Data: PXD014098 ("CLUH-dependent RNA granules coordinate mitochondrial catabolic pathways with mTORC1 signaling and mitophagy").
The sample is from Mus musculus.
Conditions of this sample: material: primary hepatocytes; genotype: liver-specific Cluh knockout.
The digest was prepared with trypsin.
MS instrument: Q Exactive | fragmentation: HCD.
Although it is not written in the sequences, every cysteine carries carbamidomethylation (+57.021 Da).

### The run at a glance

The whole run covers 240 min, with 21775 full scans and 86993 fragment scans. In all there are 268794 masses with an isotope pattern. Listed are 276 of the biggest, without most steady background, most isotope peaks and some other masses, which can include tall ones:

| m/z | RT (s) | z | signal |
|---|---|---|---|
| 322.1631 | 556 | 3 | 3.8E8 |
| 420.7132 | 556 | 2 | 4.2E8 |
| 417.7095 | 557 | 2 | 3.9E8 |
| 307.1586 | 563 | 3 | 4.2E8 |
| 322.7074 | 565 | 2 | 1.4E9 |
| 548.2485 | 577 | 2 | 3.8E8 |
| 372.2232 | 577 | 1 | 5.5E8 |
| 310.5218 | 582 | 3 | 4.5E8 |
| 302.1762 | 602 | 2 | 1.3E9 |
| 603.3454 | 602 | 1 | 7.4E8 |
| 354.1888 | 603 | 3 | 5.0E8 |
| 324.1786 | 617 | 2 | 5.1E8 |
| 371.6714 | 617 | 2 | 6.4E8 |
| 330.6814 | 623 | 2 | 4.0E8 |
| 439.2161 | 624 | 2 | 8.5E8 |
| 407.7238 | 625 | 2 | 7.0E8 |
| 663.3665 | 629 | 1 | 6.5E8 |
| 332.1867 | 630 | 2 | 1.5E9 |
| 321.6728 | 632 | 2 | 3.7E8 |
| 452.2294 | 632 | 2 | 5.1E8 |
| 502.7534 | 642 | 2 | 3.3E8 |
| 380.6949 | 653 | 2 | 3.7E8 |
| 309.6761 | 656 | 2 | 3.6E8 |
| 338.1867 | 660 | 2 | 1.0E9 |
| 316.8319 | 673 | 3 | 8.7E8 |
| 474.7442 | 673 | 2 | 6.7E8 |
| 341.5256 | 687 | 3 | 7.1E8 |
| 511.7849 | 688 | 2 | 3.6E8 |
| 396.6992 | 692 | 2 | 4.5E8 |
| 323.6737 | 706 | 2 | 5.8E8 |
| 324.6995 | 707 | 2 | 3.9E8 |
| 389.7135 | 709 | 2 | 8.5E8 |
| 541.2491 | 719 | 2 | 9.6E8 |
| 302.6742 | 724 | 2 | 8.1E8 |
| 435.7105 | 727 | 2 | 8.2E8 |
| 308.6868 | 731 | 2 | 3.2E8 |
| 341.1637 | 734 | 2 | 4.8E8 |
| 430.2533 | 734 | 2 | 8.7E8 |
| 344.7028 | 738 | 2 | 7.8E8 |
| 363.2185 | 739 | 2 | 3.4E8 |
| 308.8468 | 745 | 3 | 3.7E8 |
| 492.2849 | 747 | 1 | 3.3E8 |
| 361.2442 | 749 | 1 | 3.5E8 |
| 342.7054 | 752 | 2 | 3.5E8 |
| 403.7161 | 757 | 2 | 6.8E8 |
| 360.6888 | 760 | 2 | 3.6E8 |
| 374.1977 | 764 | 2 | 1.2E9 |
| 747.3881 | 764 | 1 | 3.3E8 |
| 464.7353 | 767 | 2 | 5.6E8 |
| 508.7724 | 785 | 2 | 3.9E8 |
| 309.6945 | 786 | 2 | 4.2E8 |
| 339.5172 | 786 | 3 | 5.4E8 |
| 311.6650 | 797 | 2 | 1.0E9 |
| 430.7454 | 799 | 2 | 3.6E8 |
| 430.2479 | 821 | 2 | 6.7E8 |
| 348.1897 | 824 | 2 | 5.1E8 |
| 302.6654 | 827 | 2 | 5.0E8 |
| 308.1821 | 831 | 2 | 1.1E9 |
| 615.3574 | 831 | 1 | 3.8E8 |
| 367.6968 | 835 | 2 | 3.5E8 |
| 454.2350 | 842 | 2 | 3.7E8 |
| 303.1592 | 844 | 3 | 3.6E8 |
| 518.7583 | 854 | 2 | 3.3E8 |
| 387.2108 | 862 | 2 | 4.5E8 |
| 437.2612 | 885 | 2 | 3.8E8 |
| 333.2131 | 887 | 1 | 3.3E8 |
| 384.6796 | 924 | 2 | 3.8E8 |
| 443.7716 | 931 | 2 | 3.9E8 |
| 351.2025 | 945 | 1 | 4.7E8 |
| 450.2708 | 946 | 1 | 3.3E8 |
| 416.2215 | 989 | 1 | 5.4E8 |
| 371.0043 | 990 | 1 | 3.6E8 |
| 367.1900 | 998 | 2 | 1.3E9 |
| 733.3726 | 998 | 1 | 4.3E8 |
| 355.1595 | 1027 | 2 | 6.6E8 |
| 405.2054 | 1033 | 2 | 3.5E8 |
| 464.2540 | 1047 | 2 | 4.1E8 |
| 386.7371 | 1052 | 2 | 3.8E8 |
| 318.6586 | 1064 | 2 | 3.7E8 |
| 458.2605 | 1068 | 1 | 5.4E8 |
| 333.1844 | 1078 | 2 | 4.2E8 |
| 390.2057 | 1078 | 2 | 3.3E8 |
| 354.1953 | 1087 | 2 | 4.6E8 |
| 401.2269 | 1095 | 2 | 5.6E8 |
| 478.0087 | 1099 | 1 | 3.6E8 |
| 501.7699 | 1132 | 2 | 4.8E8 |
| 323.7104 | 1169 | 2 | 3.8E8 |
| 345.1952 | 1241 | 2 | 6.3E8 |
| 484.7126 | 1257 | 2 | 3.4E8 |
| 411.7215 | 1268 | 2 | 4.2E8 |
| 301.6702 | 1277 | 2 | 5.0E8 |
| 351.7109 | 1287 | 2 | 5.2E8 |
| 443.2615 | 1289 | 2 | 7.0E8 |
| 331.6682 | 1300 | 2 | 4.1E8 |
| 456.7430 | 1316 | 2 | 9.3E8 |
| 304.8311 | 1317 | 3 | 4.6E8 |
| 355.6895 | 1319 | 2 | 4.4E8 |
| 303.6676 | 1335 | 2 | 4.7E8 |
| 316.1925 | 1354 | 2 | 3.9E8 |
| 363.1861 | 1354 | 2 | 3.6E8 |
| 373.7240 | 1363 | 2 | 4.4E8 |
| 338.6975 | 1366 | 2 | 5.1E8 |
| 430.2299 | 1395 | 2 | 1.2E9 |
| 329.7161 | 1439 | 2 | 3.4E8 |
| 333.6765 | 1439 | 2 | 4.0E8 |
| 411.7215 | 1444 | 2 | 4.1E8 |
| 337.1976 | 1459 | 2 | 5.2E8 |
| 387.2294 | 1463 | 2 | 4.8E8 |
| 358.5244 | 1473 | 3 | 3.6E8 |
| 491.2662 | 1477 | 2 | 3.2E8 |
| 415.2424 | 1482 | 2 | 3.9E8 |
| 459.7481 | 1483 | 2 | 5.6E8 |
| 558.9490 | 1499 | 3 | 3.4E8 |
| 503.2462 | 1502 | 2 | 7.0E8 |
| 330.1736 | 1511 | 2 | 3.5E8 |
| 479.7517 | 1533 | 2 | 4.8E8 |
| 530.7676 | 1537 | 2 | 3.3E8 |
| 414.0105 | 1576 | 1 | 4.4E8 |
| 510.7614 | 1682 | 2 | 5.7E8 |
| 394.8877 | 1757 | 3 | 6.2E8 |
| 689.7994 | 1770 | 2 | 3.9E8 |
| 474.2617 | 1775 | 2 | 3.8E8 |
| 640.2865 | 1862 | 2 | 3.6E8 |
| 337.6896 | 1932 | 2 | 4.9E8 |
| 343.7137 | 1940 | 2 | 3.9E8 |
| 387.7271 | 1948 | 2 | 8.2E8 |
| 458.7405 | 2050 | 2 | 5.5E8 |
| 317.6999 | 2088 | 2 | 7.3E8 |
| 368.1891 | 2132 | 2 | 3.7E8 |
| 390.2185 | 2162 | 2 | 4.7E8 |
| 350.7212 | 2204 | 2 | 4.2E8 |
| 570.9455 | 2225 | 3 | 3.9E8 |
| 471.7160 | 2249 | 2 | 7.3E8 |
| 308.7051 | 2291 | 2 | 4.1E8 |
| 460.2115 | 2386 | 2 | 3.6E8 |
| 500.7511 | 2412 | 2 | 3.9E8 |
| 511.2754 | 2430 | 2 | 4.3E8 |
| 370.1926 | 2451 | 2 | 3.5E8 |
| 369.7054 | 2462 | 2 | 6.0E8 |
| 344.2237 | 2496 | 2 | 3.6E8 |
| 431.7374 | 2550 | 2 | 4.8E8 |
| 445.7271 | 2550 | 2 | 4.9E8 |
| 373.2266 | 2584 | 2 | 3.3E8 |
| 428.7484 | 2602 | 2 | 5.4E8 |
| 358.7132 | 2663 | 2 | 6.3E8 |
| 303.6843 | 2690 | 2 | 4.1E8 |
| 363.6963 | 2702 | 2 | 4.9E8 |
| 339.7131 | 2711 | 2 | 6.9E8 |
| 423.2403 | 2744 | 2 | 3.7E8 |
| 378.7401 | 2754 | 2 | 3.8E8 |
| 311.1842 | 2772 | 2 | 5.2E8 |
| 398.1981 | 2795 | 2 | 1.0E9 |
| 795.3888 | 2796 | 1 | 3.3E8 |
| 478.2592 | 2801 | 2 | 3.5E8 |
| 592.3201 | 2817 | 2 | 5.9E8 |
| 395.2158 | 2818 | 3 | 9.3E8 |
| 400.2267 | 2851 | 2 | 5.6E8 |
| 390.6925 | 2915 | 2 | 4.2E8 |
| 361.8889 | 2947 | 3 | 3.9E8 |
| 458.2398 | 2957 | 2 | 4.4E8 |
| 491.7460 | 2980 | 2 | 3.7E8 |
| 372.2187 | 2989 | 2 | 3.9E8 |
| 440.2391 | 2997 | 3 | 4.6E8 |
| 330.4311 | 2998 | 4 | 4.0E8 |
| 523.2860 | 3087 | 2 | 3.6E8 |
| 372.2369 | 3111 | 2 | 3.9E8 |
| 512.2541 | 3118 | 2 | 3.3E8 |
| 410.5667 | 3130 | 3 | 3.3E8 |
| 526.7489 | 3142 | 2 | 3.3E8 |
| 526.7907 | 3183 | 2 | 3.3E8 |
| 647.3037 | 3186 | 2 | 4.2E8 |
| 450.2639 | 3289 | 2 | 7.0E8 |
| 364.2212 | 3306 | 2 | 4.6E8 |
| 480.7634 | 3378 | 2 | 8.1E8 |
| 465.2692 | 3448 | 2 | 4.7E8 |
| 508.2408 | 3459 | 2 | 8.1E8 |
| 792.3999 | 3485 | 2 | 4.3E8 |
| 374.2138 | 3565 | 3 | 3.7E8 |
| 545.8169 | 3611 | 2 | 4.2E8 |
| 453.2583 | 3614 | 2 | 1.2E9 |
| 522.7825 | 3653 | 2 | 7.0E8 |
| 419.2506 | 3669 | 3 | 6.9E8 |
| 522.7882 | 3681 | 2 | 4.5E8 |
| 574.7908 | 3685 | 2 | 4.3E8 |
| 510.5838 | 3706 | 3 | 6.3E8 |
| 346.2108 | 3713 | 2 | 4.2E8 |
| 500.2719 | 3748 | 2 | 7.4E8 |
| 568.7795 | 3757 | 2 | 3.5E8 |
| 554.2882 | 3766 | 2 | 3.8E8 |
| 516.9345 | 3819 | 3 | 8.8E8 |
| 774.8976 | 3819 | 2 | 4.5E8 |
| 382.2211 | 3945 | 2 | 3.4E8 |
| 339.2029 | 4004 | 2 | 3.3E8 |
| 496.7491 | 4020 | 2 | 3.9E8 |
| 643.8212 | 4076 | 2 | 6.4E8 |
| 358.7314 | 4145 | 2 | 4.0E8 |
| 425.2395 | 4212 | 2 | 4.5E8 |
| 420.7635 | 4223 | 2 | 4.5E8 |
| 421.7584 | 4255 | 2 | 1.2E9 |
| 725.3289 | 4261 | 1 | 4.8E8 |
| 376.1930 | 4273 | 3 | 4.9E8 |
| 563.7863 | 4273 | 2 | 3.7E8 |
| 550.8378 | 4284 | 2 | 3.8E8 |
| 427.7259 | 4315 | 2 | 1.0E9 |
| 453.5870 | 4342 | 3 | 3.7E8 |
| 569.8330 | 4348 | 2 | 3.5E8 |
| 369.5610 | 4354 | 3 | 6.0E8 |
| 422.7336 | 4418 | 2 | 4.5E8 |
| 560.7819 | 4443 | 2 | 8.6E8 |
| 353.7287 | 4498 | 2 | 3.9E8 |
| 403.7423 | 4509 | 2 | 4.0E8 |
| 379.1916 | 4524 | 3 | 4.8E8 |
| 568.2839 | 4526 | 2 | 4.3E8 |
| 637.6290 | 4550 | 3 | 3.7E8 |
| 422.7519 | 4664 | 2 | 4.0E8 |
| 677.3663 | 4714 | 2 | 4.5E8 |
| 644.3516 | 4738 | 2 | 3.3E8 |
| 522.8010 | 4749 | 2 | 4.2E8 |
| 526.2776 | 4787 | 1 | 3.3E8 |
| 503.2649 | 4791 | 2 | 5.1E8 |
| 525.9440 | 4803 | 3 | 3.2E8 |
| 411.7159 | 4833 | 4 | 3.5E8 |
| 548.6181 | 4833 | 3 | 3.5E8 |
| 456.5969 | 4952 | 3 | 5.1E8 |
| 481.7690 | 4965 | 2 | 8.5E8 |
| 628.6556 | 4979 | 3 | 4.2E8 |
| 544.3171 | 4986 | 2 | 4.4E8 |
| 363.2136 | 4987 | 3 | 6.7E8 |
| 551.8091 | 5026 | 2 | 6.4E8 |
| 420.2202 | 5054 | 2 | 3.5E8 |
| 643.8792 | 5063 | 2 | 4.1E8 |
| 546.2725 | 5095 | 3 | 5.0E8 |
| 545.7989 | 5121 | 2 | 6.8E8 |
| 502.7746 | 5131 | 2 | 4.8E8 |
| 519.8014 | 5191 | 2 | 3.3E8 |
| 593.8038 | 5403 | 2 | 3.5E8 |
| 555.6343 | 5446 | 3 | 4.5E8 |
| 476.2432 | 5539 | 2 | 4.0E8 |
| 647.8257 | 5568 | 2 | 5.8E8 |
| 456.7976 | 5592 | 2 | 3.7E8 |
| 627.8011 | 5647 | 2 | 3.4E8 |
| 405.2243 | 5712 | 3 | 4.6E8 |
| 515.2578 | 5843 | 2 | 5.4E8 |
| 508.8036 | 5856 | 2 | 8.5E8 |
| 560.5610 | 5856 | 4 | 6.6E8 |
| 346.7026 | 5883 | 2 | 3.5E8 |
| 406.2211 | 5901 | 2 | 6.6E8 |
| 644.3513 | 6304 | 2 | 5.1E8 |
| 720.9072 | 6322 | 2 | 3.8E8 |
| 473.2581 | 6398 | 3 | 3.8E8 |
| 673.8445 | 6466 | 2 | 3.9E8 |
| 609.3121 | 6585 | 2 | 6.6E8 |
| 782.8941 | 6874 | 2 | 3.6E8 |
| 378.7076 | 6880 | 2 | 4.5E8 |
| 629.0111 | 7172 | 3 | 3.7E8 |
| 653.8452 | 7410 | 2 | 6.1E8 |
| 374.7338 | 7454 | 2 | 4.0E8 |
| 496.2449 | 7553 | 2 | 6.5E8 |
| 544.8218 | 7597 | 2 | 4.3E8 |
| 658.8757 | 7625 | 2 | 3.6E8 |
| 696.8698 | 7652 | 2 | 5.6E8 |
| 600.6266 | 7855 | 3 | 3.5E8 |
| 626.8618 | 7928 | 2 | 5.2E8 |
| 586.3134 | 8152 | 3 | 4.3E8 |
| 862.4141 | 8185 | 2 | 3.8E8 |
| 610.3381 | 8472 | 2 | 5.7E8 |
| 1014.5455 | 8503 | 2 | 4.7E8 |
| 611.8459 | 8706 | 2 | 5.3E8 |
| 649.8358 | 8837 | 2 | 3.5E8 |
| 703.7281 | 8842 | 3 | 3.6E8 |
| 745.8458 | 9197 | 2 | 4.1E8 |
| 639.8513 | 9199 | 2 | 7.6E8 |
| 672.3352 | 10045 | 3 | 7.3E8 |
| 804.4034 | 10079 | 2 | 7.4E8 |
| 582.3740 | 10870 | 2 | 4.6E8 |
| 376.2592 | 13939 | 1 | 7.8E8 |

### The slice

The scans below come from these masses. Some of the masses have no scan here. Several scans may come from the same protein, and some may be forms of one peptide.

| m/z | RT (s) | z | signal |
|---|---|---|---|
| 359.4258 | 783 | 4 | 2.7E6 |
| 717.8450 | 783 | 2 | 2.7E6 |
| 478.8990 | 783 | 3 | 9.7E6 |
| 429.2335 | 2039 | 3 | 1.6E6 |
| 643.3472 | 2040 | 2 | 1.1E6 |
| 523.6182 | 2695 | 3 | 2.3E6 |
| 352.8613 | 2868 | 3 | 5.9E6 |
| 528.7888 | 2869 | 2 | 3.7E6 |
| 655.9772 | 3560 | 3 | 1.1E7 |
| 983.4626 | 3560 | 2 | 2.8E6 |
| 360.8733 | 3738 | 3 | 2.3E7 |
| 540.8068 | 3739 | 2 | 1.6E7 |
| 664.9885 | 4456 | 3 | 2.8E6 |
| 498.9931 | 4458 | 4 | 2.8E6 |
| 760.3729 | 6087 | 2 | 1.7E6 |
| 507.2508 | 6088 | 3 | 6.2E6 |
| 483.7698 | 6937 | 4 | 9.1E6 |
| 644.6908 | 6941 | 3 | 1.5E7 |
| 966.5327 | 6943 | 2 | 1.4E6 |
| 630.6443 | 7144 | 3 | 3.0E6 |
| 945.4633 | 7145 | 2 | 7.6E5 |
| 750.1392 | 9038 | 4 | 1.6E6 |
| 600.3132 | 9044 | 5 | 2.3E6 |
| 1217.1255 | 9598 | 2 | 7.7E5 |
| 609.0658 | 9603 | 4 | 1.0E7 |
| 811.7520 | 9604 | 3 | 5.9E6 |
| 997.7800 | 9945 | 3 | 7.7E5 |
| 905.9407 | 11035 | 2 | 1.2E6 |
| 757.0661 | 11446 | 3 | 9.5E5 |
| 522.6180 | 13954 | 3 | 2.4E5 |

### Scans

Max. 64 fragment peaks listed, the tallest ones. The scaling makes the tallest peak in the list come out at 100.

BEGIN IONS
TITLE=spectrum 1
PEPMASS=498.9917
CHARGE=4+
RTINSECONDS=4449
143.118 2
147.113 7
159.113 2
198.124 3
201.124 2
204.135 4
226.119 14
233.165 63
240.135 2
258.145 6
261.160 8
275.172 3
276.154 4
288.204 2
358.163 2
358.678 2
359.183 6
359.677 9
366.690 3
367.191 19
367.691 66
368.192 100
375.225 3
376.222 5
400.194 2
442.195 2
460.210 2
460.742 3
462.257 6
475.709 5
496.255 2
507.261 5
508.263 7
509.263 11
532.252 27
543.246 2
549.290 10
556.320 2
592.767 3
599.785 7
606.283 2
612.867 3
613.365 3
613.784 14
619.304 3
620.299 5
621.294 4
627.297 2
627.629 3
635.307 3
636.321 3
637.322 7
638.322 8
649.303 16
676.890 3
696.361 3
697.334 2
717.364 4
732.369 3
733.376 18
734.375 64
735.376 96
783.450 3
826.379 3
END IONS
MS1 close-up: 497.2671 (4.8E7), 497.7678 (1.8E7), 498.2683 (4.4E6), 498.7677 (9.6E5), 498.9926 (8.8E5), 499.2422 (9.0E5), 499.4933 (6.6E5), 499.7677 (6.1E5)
Interpretation: IYRYQSHDYAFSSVEK
Est. probability: 0.90
Other possibilities: -
Protein: Prenylcysteine oxidase 1 (Pcyox1, Q9CQF9)
Fragment ions:
y1	147.113
y2	276.154
y3	375.225
y4	462.257
y5	549.290
y6	696.361
y15^3+	627.297
b8^2+	532.252
b9^2+	613.784
b10^2+	649.303
y2-H2O	258.145
y15^3+ isotope	627.629

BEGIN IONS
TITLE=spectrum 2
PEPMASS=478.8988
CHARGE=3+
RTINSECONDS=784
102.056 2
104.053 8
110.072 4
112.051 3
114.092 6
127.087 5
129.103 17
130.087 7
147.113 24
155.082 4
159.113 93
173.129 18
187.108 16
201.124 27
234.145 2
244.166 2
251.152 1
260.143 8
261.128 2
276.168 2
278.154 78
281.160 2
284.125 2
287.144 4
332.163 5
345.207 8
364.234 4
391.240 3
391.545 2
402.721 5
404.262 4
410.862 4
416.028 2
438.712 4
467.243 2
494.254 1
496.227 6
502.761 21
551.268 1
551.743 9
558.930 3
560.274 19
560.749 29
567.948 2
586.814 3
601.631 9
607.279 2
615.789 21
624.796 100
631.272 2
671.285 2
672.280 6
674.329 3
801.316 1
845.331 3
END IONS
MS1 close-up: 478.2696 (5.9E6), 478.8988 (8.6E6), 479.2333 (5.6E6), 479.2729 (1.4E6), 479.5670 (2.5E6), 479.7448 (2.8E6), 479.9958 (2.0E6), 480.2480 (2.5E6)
Interpretation: SVEDAEDRETRK
Est. probability: 0.99
Other possibilities: -
Protein: Signal peptide peptidase-like 2A (Sppl2a, Q9JJF9)
Fragment ions:
y1	147.113
y3	404.262
y5^2+	345.207
y6^2+	402.721
y7^2+	467.243
y8^2+	502.761
y9^2+	560.274
y10^2+	624.796
y11^2+	674.329
b2	187.108
y1-H2O	129.103
y1-NH3	130.087
y9-H2O^2+	551.268
y10-H2O^2+	615.789
a2	159.113
immonium E	102.056

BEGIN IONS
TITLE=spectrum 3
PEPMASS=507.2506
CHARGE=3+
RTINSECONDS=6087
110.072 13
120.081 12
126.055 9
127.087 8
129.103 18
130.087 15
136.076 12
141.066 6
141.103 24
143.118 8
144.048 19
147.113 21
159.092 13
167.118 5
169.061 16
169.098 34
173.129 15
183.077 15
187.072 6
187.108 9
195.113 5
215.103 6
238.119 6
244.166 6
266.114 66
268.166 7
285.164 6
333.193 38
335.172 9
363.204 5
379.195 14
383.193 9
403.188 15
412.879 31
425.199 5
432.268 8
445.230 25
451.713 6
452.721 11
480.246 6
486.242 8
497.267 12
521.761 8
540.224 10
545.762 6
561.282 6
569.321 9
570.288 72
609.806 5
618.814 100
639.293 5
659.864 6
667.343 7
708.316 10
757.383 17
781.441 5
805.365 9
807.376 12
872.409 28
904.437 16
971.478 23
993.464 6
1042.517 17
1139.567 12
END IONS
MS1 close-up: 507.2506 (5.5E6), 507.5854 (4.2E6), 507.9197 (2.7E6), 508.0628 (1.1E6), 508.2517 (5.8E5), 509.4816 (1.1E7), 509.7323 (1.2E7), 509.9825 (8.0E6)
Interpretation: EGPPPAVDGMHVWK
Est. probability: 0.99
Other possibilities: -
Protein: Prenylcysteine oxidase 1 (Pcyox1, Q9CQF9)
Fragment ions:
y1	147.113
y2	333.193
y4	569.321
y4^2+	285.164
y6	757.383
y6^2+	379.195
y7	872.409
y8	971.478
y8^2+	486.242
y9	1042.517
y9^2+	521.761
y10	1139.567
y10^2+	570.288
y11^2+	618.814
y11^3+	412.879
y12^2+	667.343
y12^3+	445.230
b2	187.072
y1-H2O	129.103
y1-NH3	130.087
y10-H2O^2+	561.282
y11-H2O^2+	609.806
b2-H2O	169.061
b3-H2O	266.114
int PA-CO	141.103
int PP-CO	167.118
int PA	169.098
int VD-CO	187.108
int PP	195.113
int VD	215.103
int PAV	268.166
int PPPA	363.204
int PAVD	383.193
int GMHV	425.199
int PPAVD	480.246
immonium H	110.072
immonium W	159.092

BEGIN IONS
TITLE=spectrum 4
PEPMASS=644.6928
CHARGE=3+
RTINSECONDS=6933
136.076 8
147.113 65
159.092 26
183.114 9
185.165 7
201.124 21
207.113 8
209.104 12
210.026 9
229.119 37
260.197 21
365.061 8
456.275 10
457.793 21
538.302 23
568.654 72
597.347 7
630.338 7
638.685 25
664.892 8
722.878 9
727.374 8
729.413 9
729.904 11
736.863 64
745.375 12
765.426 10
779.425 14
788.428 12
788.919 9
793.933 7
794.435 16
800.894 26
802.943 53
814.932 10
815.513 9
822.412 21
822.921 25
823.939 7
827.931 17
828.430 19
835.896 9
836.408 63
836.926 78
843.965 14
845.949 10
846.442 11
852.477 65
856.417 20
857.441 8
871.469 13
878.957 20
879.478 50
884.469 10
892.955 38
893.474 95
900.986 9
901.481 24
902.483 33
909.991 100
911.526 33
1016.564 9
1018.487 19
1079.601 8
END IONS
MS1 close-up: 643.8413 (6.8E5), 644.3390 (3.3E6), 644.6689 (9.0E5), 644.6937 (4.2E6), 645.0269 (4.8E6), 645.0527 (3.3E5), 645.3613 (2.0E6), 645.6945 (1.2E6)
Interpretation: IDVFEREEVGGRLATLK
Est. probability: 0.99
Other possibilities: -
Protein: Prenylcysteine oxidase 1 (Pcyox1, Q9CQF9)
Fragment ions:
y1	147.113
y2	260.197
y8	815.513
y9^2+	457.793
y12^2+	664.892
y13^2+	729.413
y14^2+	802.943
y15^2+	852.477
y15^3+	568.654
y16^2+	909.991
b2	229.119
b8	1018.487
b16^2+	893.474
y14-H2O^2+	793.933
y14-NH3^2+	794.435
y15-NH3^2+	843.965
y16-H2O^2+	900.986
y16-NH3^2+	901.481
b15-H2O^2+	827.931
b15-NH3^2+	828.430
b16-H2O^2+	884.469
a2	201.124
prec-H2O^3+	638.685

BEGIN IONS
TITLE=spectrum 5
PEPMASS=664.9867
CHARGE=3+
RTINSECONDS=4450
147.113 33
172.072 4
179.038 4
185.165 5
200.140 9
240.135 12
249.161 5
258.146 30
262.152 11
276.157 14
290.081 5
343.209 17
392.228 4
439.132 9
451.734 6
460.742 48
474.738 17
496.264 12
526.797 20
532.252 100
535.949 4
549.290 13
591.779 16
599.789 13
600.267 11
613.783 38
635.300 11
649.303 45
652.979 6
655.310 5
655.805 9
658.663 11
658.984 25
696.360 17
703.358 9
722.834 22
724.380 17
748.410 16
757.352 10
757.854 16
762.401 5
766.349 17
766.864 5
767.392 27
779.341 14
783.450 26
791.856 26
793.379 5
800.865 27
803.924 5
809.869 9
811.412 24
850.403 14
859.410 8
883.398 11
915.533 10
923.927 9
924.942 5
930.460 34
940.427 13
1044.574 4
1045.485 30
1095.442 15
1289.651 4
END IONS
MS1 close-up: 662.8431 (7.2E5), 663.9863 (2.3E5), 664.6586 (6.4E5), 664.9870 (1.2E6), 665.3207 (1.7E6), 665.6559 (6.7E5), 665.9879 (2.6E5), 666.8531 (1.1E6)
The same neutral mass as scan 1, at another charge and at about the same time. Shared peaks include that scan's b8^2+, b9^2+, b10^2+, y1, y2, y5 and y6.
Interpretation: IYRYQSHDYAFSSVEK
Est. probability: 0.99
Other possibilities: -
Protein: Prenylcysteine oxidase 1 (Pcyox1, Q9CQF9)
Fragment ions:
y1	147.113
y2	276.157
y5	549.290
y6	696.360
y7	767.392
y8	930.460
y9	1045.485
y10^2+	591.779
y11^2+	635.300
y15^2+	940.427
b5	724.380
b6	811.412
b7^2+	474.738
b8^2+	532.252
b9^2+	613.783
b10^2+	649.303
b11^2+	722.834
b12^2+	766.349
b13^2+	809.869
b14^2+	859.410
b15^2+	923.927
y2-H2O	258.146
b12-H2O^2+	757.352
b13-H2O^2+	800.865
b14-H2O^2+	850.403
a2	249.161
prec-H2O^3+	658.984
b12-H2O^2+ isotope	757.854

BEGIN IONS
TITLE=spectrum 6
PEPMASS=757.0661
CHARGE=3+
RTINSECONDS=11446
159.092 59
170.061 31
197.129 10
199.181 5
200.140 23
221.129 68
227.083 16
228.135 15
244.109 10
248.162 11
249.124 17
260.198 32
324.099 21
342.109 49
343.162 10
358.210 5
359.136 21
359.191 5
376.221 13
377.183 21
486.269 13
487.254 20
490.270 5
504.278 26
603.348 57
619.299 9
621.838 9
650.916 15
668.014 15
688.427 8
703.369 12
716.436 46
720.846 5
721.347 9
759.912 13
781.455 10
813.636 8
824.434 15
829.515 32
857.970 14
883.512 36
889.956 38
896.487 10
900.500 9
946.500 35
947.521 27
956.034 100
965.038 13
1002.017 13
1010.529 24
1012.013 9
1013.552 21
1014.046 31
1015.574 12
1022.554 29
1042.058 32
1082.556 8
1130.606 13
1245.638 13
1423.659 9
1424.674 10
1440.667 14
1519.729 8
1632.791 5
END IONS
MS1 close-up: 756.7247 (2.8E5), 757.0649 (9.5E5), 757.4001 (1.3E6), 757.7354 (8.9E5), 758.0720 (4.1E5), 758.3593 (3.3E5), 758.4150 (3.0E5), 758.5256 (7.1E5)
Interpretation: WGDPVTRVLDDGELLVQQTK
Est. probability: 0.99
Other possibilities: -
Protein: Vesicle-fusing ATPase (Nsf, P46460)
Fragment ions:
y2	248.162
y3	376.221
y4	504.278
y5	603.348
y6	716.436
y7	829.515
y9	1015.574
y10	1130.606
y11	1245.638
y15^2+	857.970
y17^2+	956.034
y18^2+	1013.552
y19^2+	1042.058
b2	244.109
b3	359.136
b13	1440.667
b13^2+	720.846
y3-H2O	358.210
y3-NH3	359.191
y4-H2O	486.269
y4-NH3	487.254
y17-NH3^2+	947.521
b11-NH3^2+	619.299
b13-NH3	1423.659
int PV	197.129
int VQ-CO	200.140
int VQ	228.135
immonium W	159.092
y18^2+ isotope	1014.046
b13-NH3 isotope	1424.674

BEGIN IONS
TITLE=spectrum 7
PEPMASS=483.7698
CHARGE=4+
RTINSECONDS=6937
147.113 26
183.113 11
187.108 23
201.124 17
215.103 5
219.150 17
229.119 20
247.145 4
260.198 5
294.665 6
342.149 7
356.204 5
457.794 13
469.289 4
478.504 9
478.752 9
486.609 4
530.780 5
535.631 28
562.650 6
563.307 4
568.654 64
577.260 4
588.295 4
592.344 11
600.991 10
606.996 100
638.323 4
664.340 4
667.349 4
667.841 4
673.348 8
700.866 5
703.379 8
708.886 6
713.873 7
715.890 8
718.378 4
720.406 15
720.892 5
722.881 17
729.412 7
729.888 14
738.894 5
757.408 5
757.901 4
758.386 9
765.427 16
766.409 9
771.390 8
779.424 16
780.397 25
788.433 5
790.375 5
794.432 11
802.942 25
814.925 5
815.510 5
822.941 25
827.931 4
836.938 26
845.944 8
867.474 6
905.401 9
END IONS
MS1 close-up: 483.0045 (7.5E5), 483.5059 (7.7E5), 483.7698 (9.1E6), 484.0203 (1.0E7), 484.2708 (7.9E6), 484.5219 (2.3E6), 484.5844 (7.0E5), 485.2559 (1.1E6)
Same neutral mass as scan 4, in a different charge state and at about the same time. Recurring here: that scan's b2, y1, y2, y8, y9^2+, y13^2+, y14^2+ and y15^3+.
Interpretation: IDVFEREEVGGRLATLK
Est. probability: 0.99
Other possibilities: -
Protein: Prenylcysteine oxidase 1 (Pcyox1, Q9CQF9)
Fragment ions:
y1	147.113
y2	260.198
y8	815.510
y9^2+	457.794
y13^2+	729.412
y13^3+	486.609
y14^2+	802.942
y14^3+	535.631
y15^3+	568.654
y16^3+	606.996
b2	229.119
b15^2+	836.938
y13-H2O^2+	720.406
y13-NH3^2+	720.892
y14-NH3^2+	794.432
b15-H2O^2+	827.931
a2	201.124
int DV-CO	187.108
int DV	215.103
int VF-CO	219.150
int VF	247.145

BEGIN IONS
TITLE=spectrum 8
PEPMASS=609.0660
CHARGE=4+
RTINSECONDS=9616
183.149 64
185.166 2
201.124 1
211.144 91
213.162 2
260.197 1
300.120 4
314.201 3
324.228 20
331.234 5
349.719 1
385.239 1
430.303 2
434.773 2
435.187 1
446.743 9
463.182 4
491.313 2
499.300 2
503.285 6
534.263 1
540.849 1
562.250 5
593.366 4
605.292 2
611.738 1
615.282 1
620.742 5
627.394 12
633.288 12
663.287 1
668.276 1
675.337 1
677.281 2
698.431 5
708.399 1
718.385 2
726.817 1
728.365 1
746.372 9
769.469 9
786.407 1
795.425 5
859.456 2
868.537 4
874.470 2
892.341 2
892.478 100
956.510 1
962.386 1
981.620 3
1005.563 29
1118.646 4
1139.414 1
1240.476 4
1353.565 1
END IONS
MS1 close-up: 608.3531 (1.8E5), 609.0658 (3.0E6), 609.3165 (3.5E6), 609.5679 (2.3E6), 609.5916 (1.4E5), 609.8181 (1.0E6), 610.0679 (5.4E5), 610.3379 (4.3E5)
Interpretation: TGSETHSDFYDIVLVAAPLNRK
Est. probability: 0.90
Other possibilities: -
Protein: Prenylcysteine oxidase 1 (Pcyox1, Q9CQF9)
Fragment ions:
y5	627.394
y5^2+	314.201
y6	698.431
y6^2+	349.719
y7	769.469
y7^2+	385.239
y8	868.537
y8^2+	434.773
y9	981.620
y9^2+	491.313
y10^2+	540.849
b9	962.386
b11	1240.476
b11^2+	620.742
b12	1353.565
b12^2+	677.281
b13^2+	726.817
b11-H2O^2+	611.738
b12-H2O^2+	668.276

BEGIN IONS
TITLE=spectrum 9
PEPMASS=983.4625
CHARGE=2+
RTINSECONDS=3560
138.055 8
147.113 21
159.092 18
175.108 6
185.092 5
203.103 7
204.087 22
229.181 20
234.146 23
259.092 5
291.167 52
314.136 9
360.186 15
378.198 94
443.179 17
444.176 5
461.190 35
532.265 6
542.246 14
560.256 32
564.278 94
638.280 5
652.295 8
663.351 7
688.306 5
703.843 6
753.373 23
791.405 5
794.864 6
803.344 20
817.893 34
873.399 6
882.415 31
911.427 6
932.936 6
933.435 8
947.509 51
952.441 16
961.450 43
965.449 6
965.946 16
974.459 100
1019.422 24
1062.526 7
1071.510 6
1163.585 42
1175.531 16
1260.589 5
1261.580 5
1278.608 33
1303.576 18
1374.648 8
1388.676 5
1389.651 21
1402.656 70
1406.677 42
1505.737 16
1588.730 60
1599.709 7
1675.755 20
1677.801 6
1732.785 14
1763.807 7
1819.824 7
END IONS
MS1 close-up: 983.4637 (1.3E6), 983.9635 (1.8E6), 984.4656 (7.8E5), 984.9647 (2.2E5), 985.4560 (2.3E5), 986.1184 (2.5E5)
Interpretation: TTEEVQDTDRQVWSGSK
Est. probability: 0.99
Other possibilities: -
Protein: Protein OS-9 (Os9, Q8K2C7)
Fragment ions:
y1	147.113
y2	234.146
y3	291.167
y4	378.198
y5	564.278
y6	663.351
y7	791.405
y8	947.509
y9	1062.526
y10	1163.585
y11	1278.608
y12	1406.677
y12^2+	703.843
y13	1505.737
y13^2+	753.373
y14^2+	817.893
y15	1763.807
y15^2+	882.415
y16^2+	932.936
b2	203.103
b4	461.190
b5	560.256
b6	688.306
b7	803.344
b9	1019.422
b10	1175.531
b11	1303.576
b11^2+	652.295
b12	1402.656
b13	1588.730
b13^2+	794.864
b14	1675.755
b15	1732.785
b16	1819.824
y4-H2O	360.186
y11-H2O	1260.589
y11-NH3	1261.580
y12-H2O	1388.676
y12-NH3	1389.651
y15-H2O^2+	873.399
b2-H2O	185.092
b3-H2O	314.136
b4-H2O	443.179
b5-H2O	542.246
a2	175.108
a5	532.265
a12	1374.648
prec-H2O^2+	974.459
int EE	259.092
immonium W	159.092
y16^2+ isotope	933.435

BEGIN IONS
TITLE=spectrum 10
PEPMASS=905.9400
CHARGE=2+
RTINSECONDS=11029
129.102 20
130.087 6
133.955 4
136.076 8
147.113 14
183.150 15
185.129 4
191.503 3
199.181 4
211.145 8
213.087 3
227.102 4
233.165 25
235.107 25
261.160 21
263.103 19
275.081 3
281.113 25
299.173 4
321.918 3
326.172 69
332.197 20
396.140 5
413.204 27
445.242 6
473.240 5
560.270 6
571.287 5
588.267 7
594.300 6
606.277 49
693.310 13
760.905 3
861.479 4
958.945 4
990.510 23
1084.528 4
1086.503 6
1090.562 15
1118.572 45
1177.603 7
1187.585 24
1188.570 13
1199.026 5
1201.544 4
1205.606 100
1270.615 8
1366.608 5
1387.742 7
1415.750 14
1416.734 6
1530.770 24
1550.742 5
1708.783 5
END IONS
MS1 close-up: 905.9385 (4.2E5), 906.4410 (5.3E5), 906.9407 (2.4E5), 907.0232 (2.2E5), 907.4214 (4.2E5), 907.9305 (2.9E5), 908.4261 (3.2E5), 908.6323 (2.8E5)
Interpretation: FLALMREEGASPLDFD
Est. probability: 0.99
Other possibilities: -
Protein: Vesicle-fusing ATPase (Nsf, P46460)
Fragment ions:
y2	281.113
y3	396.140
y5	606.277
y6	693.310
y12	1366.608
y14	1550.742
b2	261.160
b3	332.197
b7	861.479
b8	990.510
b10	1118.572
b11	1205.606
b13	1415.750
b14	1530.770
y2-H2O	263.103
y5-H2O	588.267
b11-H2O	1187.585
b11-NH3	1188.570
b11-H2O^2+	594.300
a2	233.165
a11	1177.603
a13	1387.742
int PL-CO	183.150
int LA	185.129
int PL	211.145
int PLD	326.172
int SPLD	413.204
int PLDF	473.240

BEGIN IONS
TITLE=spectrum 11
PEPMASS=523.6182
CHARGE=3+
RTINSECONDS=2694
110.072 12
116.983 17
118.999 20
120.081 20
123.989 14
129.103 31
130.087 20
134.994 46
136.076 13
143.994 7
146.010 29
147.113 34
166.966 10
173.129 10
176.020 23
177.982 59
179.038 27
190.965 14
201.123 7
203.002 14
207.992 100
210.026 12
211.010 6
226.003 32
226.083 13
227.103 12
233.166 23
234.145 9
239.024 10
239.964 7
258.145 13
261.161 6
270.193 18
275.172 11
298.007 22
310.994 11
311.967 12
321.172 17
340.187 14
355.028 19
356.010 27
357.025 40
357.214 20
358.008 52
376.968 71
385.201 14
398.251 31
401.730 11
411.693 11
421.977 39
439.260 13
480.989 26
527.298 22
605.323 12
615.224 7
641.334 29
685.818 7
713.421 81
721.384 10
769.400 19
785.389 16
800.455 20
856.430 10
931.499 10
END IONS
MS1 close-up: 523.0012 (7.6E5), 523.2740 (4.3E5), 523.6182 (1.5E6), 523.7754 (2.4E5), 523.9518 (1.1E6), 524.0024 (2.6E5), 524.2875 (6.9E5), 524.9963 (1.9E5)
Interpretation: RLQENQSPELVQK
Est. probability: 0.99
Other possibilities: -
Protein: Protein OS-9 (Os9, Q8K2C7)
Fragment ions:
y1	147.113
y2	275.172
y6	713.421
y6^2+	357.214
y7	800.455
b2	270.193
b3	398.251
b4	527.298
b5	641.334
b5^2+	321.172
b6	769.400
b6^2+	385.201
b7	856.430
y1-H2O	129.103
y1-NH3	130.087
y2-NH3	258.145
int PEL	340.187

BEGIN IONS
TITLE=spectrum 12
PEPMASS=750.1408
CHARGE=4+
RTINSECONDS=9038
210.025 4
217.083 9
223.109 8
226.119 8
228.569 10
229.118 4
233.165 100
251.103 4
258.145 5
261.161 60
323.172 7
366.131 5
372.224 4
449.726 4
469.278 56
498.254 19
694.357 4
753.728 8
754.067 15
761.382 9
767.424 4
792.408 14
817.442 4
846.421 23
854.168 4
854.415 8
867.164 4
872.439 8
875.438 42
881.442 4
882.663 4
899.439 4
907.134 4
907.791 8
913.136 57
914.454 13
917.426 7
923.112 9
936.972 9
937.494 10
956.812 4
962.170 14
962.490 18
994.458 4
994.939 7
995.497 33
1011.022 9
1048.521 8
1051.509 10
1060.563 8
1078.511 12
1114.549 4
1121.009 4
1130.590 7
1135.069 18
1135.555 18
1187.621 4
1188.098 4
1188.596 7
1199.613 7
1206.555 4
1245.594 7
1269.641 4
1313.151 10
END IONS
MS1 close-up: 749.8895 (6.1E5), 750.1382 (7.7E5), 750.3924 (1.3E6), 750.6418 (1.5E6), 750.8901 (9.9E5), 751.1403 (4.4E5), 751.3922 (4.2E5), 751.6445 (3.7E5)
Interpretation: LFLSYDYAVRKPWLSYPHYEPPQK
Est. probability: 0.99
Other possibilities: -
Protein: Prenylcysteine oxidase 1 (Pcyox1, Q9CQF9)
Fragment ions:
y3	372.224
y4	469.278
y6	761.382
y7^2+	449.726
y8	995.497
y8^2+	498.254
y10	1245.594
y18^3+	753.728
y19^2+	1187.621
y20^3+	846.421
y21^3+	875.438
y22^3+	913.136
y23^3+	962.170
b2	261.161
y2-NH3	258.145
a2	233.165
int SY-CO	223.109
int PQ	226.119
int SY	251.103
int PPQ	323.172
int SYD	366.131
y18^3+ isotope	754.067

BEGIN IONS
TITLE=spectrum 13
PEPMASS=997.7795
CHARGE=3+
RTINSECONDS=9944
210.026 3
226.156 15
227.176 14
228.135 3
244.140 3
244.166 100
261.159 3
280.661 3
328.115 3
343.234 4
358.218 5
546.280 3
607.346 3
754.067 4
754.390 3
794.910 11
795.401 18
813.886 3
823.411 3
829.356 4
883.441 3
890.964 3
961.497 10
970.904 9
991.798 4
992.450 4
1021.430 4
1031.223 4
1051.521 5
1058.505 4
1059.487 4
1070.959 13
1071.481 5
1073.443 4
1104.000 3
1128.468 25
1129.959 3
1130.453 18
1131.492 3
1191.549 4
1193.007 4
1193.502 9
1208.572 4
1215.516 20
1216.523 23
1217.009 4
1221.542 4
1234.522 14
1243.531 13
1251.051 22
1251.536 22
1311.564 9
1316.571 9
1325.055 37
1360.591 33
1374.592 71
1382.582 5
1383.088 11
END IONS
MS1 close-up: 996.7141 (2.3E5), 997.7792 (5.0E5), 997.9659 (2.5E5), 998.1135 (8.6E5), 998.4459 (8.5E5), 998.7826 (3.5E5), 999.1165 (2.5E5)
Interpretation: not identified

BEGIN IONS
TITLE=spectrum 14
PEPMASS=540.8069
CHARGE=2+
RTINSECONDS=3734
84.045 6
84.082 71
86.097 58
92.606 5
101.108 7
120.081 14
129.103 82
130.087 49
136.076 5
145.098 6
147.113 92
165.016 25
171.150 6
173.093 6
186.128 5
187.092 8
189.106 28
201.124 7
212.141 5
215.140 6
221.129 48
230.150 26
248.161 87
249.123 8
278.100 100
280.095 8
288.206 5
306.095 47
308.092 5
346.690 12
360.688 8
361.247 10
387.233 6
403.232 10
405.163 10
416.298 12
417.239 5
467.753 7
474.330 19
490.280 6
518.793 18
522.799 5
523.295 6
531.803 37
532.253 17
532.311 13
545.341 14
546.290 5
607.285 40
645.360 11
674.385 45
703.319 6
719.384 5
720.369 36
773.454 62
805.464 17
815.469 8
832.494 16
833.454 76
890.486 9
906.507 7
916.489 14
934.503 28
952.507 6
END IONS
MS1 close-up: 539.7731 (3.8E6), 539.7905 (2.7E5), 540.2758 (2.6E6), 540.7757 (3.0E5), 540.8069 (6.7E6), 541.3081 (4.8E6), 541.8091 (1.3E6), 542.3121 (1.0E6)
Interpretation: TFSRDILTK
Est. probability: 0.99
Other possibilities: -
Protein: Prenylcysteine oxidase 1 (Pcyox1, Q9CQF9)
Fragment ions:
y1	147.113
y2	248.161
y3	361.247
y4	474.330
y7	832.494
y8^2+	490.280
b2	249.123
b5	607.285
b6	720.369
b6^2+	360.688
b7	833.454
b8	934.503
b8^2+	467.753
y1-H2O	129.103
y1-NH3	130.087
y2-H2O	230.150
y7-NH3	815.469
b8-H2O	916.489
a2	221.129
a7	805.464
a8	906.507
prec-H2O^2+	531.803
int LT	215.140
immonium K-NH3	84.082
immonium L/I	86.097
immonium K	101.108
immonium F	120.081

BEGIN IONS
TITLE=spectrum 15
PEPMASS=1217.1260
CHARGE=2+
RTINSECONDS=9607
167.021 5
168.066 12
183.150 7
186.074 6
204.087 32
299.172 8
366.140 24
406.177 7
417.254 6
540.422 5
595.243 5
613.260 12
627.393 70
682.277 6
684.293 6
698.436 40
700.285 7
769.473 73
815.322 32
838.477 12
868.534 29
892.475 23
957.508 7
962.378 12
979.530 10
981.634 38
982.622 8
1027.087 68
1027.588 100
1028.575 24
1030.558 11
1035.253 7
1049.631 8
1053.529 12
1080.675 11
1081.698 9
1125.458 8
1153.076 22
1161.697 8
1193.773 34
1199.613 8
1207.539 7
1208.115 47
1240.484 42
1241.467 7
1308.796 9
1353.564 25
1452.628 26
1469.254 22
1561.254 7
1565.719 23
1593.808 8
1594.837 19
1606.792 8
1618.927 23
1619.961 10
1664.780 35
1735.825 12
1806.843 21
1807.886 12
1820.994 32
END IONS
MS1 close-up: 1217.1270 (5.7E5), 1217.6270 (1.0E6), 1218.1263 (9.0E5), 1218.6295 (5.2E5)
The same neutral mass as scan 8, at another charge and at about the same time. The peaks in common include scan 8's b9, b11, b12, y5, y6, y7, y8 and y9.
Interpretation: TGSETHSDFYDIVLVAAPLNRK
Est. probability: 0.99
Other possibilities: -
Protein: Prenylcysteine oxidase 1 (Pcyox1, Q9CQF9)
Fragment ions:
y3	417.254
y5	627.393
y6	698.436
y7	769.473
y8	868.534
y9	981.634
y10	1080.675
y11	1193.773
y12	1308.796
y14	1618.927
y16	1820.994
y17^2+	979.530
b6	613.260
b7	700.285
b8	815.322
b9	962.378
b10	1125.458
b11	1240.484
b12	1353.564
b13	1452.628
b14	1565.719
b15	1664.780
b16	1735.825
b17	1806.843
b6-H2O	595.243
b7-H2O	682.277
prec-H2O^2+	1208.115

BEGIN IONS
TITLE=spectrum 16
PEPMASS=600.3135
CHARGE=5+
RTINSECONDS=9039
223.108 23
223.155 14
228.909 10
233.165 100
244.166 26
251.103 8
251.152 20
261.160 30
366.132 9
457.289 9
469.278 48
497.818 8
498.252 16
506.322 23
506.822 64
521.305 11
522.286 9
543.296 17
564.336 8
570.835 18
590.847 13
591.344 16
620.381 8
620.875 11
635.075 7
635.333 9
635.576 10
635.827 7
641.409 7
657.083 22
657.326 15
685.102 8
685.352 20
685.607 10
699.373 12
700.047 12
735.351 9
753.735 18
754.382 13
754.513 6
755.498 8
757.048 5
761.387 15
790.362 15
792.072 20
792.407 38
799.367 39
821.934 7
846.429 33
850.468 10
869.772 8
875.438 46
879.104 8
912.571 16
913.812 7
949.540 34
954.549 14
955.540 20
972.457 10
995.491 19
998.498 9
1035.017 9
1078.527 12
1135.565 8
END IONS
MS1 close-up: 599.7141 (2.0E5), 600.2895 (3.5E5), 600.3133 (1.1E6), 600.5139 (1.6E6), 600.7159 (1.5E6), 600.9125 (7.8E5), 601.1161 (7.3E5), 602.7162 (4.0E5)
Same neutral mass as scan 12, at another charge and at about the same time. Recurring here: that scan's b2, y4, y6, y8, y8^2+, y18^3+, y20^3+ and y21^3+.
Interpretation: LFLSYDYAVRKPWLSYPHYEPPQK
Est. probability: 0.90
Other possibilities: -
Protein: Prenylcysteine oxidase 1 (Pcyox1, Q9CQF9)
Fragment ions:
y4	469.278
y6	761.387
y8	995.491
y8^2+	498.252
y17^3+	699.373
y18^3+	753.735
y19^3+	792.072
y20^3+	846.429
y21^3+	875.438
b2	261.160
a2	233.165
int SYD	366.132
y19^3+ isotope	792.407

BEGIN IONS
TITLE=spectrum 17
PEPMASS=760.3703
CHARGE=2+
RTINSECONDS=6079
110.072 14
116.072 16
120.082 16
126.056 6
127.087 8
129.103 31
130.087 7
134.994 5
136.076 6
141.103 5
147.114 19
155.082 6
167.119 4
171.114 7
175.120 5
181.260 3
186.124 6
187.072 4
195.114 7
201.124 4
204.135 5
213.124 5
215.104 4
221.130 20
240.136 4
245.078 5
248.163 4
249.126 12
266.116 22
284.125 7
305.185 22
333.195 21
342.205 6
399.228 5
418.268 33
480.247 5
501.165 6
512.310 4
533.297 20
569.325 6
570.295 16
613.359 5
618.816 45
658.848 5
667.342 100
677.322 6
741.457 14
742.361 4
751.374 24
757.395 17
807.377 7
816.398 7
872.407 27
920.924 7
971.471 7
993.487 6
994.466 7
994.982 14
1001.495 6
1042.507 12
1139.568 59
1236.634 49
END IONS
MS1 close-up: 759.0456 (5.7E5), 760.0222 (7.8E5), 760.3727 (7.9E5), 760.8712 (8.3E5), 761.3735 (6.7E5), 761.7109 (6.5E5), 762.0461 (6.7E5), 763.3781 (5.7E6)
The same neutral mass as scan 3, at another charge and at about the same time. Shared peaks include scan 3's y6, y7, y8, y9, y10, y10^2+, y11^2+ and y12^2+.
Interpretation: EGPPPAVDGMHVWK
Est. probability: 0.99
Other possibilities: -
Protein: Prenylcysteine oxidase 1 (Pcyox1, Q9CQF9)
Fragment ions:
y1	147.114
y2	333.195
y4	569.325
y6	757.395
y7	872.407
y8	971.471
y9	1042.507
y10	1139.568
y10^2+	570.295
y11	1236.634
y11^2+	618.816
y12^2+	667.342
b2	187.072
b3	284.125
y1-H2O	129.103
y1-NH3	130.087
b3-H2O	266.116
prec-H2O^2+	751.374
int GP-CO	127.087
int GP	155.082
int PP-CO	167.119
int AV	171.114
int PP	195.114
int VD	215.104
int PPAVD	480.247
immonium H	110.072

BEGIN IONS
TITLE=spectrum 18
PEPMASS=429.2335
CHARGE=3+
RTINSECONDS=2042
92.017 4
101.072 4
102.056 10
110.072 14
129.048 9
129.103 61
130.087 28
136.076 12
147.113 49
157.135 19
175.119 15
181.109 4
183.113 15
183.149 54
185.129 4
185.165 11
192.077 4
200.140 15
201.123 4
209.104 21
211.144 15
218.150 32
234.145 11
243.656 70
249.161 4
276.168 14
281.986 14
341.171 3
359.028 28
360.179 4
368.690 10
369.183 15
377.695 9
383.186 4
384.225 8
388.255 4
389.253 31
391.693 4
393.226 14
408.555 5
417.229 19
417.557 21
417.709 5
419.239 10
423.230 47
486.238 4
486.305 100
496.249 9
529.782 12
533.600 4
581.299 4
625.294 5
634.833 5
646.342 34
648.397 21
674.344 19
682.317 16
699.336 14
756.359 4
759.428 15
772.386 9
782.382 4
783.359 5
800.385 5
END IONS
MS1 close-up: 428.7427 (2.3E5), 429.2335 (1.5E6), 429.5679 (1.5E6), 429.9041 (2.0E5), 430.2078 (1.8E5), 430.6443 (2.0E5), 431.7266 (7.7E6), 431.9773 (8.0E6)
Interpretation: QVREEGTPLTR
Est. probability: 0.99
Other possibilities: -
Protein: Nucleolar complex protein 2 homolog (Noc2l, Q9WV70)
Fragment ions:
y1	175.119
y2	276.168
y3	389.253
y4	486.305
y4^2+	243.656
y9^2+	529.782
b6	699.336
b7	800.385
b4-NH3	496.249
b5-NH3	625.294
b6-NH3	682.317
b6-H2O^2+	341.171
b7-H2O	782.382
b7-NH3	783.359
b7-H2O^2+	391.693
a1	101.072
a2	200.140
prec-H2O^3+	423.230
immonium E	102.056

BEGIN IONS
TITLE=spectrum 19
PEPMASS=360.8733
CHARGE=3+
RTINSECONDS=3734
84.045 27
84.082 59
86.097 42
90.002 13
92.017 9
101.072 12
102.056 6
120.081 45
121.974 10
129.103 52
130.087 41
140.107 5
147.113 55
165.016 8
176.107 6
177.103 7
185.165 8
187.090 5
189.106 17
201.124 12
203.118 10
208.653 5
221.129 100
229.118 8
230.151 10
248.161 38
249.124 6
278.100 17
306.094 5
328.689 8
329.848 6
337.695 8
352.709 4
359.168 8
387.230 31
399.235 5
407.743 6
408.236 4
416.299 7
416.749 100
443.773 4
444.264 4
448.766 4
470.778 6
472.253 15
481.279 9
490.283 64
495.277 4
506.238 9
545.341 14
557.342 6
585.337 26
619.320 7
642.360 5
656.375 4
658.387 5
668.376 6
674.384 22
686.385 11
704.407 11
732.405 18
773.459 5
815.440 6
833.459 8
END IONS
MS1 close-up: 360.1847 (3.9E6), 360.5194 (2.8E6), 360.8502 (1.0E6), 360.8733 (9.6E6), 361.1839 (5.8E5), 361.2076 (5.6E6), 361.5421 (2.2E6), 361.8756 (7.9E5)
The same neutral mass as scan 14, at another charge and at about the same time. The peaks in common include that scan's b2, b7, y1, y2 and y8^2+.
Interpretation: TFSRDILTK
Est. probability: 0.99
Other possibilities: -
Protein: Prenylcysteine oxidase 1 (Pcyox1, Q9CQF9)
Fragment ions:
y1	147.113
y2	248.161
y7^2+	416.749
y8^2+	490.283
b2	249.124
b7	833.459
y1-H2O	129.103
y1-NH3	130.087
y2-H2O	230.151
y7-H2O^2+	407.743
y7-NH3^2+	408.236
y8-H2O^2+	481.279
b7-H2O	815.440
a2	221.129
int DI-CO	201.124
int DI	229.118
int SRD	359.168
int SRDI	472.253
int FSRD	506.238
immonium K-NH3	84.082
immonium L/I	86.097
immonium F	120.081

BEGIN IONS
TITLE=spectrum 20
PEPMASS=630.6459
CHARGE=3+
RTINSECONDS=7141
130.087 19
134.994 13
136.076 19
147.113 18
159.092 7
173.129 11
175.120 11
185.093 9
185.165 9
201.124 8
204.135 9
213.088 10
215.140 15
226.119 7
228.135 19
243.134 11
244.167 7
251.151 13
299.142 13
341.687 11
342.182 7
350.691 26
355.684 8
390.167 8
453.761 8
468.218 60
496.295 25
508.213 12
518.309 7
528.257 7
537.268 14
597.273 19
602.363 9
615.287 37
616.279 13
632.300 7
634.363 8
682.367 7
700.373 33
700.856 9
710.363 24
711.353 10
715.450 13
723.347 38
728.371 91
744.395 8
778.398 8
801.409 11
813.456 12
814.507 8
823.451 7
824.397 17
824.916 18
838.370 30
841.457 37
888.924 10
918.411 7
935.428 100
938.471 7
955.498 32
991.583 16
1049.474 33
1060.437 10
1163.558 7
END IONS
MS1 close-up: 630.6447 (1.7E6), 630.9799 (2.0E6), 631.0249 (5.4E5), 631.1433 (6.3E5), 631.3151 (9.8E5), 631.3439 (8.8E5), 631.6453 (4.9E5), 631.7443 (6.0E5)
Interpretation: ENRQSIINPDWNFEK
Est. probability: 0.99
Other possibilities: -
Protein: Vesicle-fusing ATPase (Nsf, P46460)
Fragment ions:
y1	147.113
y4	537.268
y5	723.347
y6	838.370
y7	935.428
y7^2+	468.218
y8	1049.474
b4	528.257
b5	615.287
b6	728.371
b7	841.457
b8	955.498
y1-NH3	130.087
b5-H2O	597.273
b5-H2O^2+	299.142
b6-H2O	710.363
b6-H2O^2+	355.684
b7-H2O	823.451
b8-NH3	938.471
a6	700.373
a7	813.456
int SI-CO	173.129
int PD-CO	185.093
int SI	201.124
int PD	213.088
int IN	228.135
immonium W	159.092

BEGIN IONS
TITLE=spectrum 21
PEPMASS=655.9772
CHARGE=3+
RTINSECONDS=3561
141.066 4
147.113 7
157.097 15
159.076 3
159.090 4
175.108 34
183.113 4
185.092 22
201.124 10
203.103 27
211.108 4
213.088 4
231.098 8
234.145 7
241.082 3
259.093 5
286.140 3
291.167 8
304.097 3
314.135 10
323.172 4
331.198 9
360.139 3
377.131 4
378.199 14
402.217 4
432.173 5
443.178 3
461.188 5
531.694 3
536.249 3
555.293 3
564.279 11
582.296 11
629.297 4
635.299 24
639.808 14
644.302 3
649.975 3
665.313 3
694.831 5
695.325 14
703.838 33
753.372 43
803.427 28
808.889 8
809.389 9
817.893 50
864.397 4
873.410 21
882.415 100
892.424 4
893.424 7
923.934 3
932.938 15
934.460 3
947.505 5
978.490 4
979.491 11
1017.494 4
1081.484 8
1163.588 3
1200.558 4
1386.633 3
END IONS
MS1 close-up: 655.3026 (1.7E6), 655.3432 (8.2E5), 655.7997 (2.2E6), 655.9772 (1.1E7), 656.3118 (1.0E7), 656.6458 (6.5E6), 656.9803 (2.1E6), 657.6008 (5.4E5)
The same neutral mass as scan 9, in a different charge state and at about the same time. Recurring here: that scan's y5, y8, y10, y12^2+, y13^2+, y14^2+, y15^2+ and y16^2+.
Interpretation: TTEEVQDTDRQVWSGSK
Est. probability: 0.99
Other possibilities: -
Protein: Protein OS-9 (Os9, Q8K2C7)
Fragment ions:
y1	147.113
y2	234.145
y3	291.167
y4	378.199
y5	564.279
y8	947.505
y10	1163.588
y10^2+	582.296
y11^2+	639.808
y12^2+	703.838
y13^2+	753.372
y14^2+	817.893
y15^2+	882.415
y16^2+	932.938
b2	203.103
b4	461.188
y6-H2O^2+	323.172
y12-H2O^2+	694.831
y12-NH3^2+	695.325
y14-H2O^2+	808.889
y15-H2O^2+	873.410
y16-H2O^2+	923.934
b2-H2O	185.092
b3-H2O	314.135
b4-H2O	443.178
a2	175.108
prec-H2O^3+	649.975
int TE-H2O	213.088
int TE	231.098
int EE-H2O	241.082
int EE	259.093
int TEE	360.139
immonium W	159.090
y14-H2O^2+ isotope	809.389

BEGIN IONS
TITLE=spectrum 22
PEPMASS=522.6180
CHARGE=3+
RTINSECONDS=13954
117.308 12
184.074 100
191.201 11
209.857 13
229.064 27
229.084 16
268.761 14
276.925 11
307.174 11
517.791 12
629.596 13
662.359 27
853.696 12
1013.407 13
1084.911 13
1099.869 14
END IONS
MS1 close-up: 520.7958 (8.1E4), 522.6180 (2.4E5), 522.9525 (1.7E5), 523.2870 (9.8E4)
Interpretation: FVQLSSELM(ox)NILR
Est. probability: 0.30
Other possibilities: -
Protein: PRAME like 31 (Pramel31, B1ARV5), if the peptide is right
Fragment ions:
b6	662.359

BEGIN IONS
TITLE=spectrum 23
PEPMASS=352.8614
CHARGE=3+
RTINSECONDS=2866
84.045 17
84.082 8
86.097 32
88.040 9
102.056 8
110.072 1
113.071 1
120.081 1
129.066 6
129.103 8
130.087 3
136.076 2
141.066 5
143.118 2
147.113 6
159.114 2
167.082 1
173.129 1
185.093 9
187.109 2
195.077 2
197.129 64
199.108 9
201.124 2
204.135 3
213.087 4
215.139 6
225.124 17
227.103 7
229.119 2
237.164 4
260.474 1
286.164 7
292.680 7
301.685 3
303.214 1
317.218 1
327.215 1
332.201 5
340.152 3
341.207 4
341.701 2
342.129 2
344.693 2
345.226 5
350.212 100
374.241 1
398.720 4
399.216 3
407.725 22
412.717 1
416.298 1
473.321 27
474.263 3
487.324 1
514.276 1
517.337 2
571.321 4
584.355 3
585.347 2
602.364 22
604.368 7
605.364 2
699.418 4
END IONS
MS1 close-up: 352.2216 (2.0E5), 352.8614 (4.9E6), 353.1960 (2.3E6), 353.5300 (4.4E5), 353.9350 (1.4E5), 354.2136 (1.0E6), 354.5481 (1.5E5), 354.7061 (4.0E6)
Interpretation: ELDPEGLRK
Est. probability: 0.99
Other possibilities: -
Protein: Protein OS-9 (Os9, Q8K2C7)
Fragment ions:
y1	147.113
y2	303.214
y3	416.298
y4	473.321
y4^2+	237.164
y5	602.364
y5^2+	301.685
y6	699.418
y6^2+	350.212
y7^2+	407.725
y1-H2O	129.103
y1-NH3	130.087
y5-H2O	584.355
y5-H2O^2+	292.680
y6-H2O^2+	341.207
y6-NH3^2+	341.701
y7-H2O^2+	398.720
y7-NH3^2+	399.216
b2-H2O	225.124
b3-H2O	340.152
a1	102.056
a2	215.139
int DP-CO	185.093
int PE-CO	199.108
int LD-CO	201.124
int DP	213.087
int PE	227.103
int LD	229.119
int GLR	327.215
int DPE	342.129
immonium E-H2O	84.045
immonium K-NH3	84.082
immonium L/I	86.097
immonium D	88.040

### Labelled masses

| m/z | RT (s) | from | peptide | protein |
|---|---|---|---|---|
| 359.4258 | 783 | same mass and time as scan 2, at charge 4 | SVEDAEDRETRK | Sppl2a |
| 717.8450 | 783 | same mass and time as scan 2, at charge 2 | SVEDAEDRETRK | Sppl2a |
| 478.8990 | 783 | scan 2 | SVEDAEDRETRK | Sppl2a |
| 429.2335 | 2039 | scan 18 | QVREEGTPLTR | Noc2l |
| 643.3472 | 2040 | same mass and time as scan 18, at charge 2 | QVREEGTPLTR | Noc2l |
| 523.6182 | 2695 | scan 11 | RLQENQSPELVQK | Os9 |
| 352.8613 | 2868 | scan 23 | ELDPEGLRK | Os9 |
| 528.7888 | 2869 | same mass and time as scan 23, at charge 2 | ELDPEGLRK | Os9 |
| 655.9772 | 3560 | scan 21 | TTEEVQDTDRQVWSGSK | Os9 |
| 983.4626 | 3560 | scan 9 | TTEEVQDTDRQVWSGSK | Os9 |
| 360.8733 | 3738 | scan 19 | TFSRDILTK | Pcyox1 |
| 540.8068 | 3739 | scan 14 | TFSRDILTK | Pcyox1 |
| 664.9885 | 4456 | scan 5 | IYRYQSHDYAFSSVEK | Pcyox1 |
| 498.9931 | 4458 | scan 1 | IYRYQSHDYAFSSVEK | Pcyox1 |
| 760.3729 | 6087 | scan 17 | EGPPPAVDGMHVWK | Pcyox1 |
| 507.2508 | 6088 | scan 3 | EGPPPAVDGMHVWK | Pcyox1 |
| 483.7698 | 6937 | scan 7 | IDVFEREEVGGRLATLK | Pcyox1 |
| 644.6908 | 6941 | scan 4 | IDVFEREEVGGRLATLK | Pcyox1 |
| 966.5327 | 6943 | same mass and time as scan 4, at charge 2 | IDVFEREEVGGRLATLK | Pcyox1 |
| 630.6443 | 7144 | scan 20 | ENRQSIINPDWNFEK | Nsf |
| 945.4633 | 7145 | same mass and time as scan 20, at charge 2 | ENRQSIINPDWNFEK | Nsf |
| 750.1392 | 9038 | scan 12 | LFLSYDYAVRKPWLSYPHYEPPQK | Pcyox1 |
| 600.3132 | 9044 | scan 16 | LFLSYDYAVRKPWLSYPHYEPPQK | Pcyox1 |
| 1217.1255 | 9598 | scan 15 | TGSETHSDFYDIVLVAAPLNRK | Pcyox1 |
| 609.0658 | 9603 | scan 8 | TGSETHSDFYDIVLVAAPLNRK | Pcyox1 |
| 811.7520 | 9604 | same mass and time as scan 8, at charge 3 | TGSETHSDFYDIVLVAAPLNRK | Pcyox1 |
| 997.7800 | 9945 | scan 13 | unlabelled | - |
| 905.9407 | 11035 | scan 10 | FLALMREEGASPLDFD | Nsf |
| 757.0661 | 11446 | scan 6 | WGDPVTRVLDDGELLVQQTK | Nsf |
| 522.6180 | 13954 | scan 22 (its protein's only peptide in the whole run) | FVQLSSELM(ox)NILR (only a guess) | Pramel31, if the peptide is right (rests on one peptide) |

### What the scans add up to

- Scans 1, 3, 4, 5, 7, 8, 12, 14, 15, 16, 17 and 19: 6 peptides of Prenylcysteine oxidase 1 (Pcyox1, Q9CQF9). These scans cover residues 63-79, 166-181, 299-320, 393-415 and 421-444 of its 505 residues.
- Scans 6, 10 and 20: 3 peptides of Vesicle-fusing ATPase (Nsf, P46460). These scans cover residues 203-217, 510-529 and 729-744 of its 744 residues.
- Scans 9, 11, 21 and 23: 3 peptides of Protein OS-9 (Os9, Q8K2C7). These scans cover residues 272-288, 479-487 and 508-520 of its 672 residues.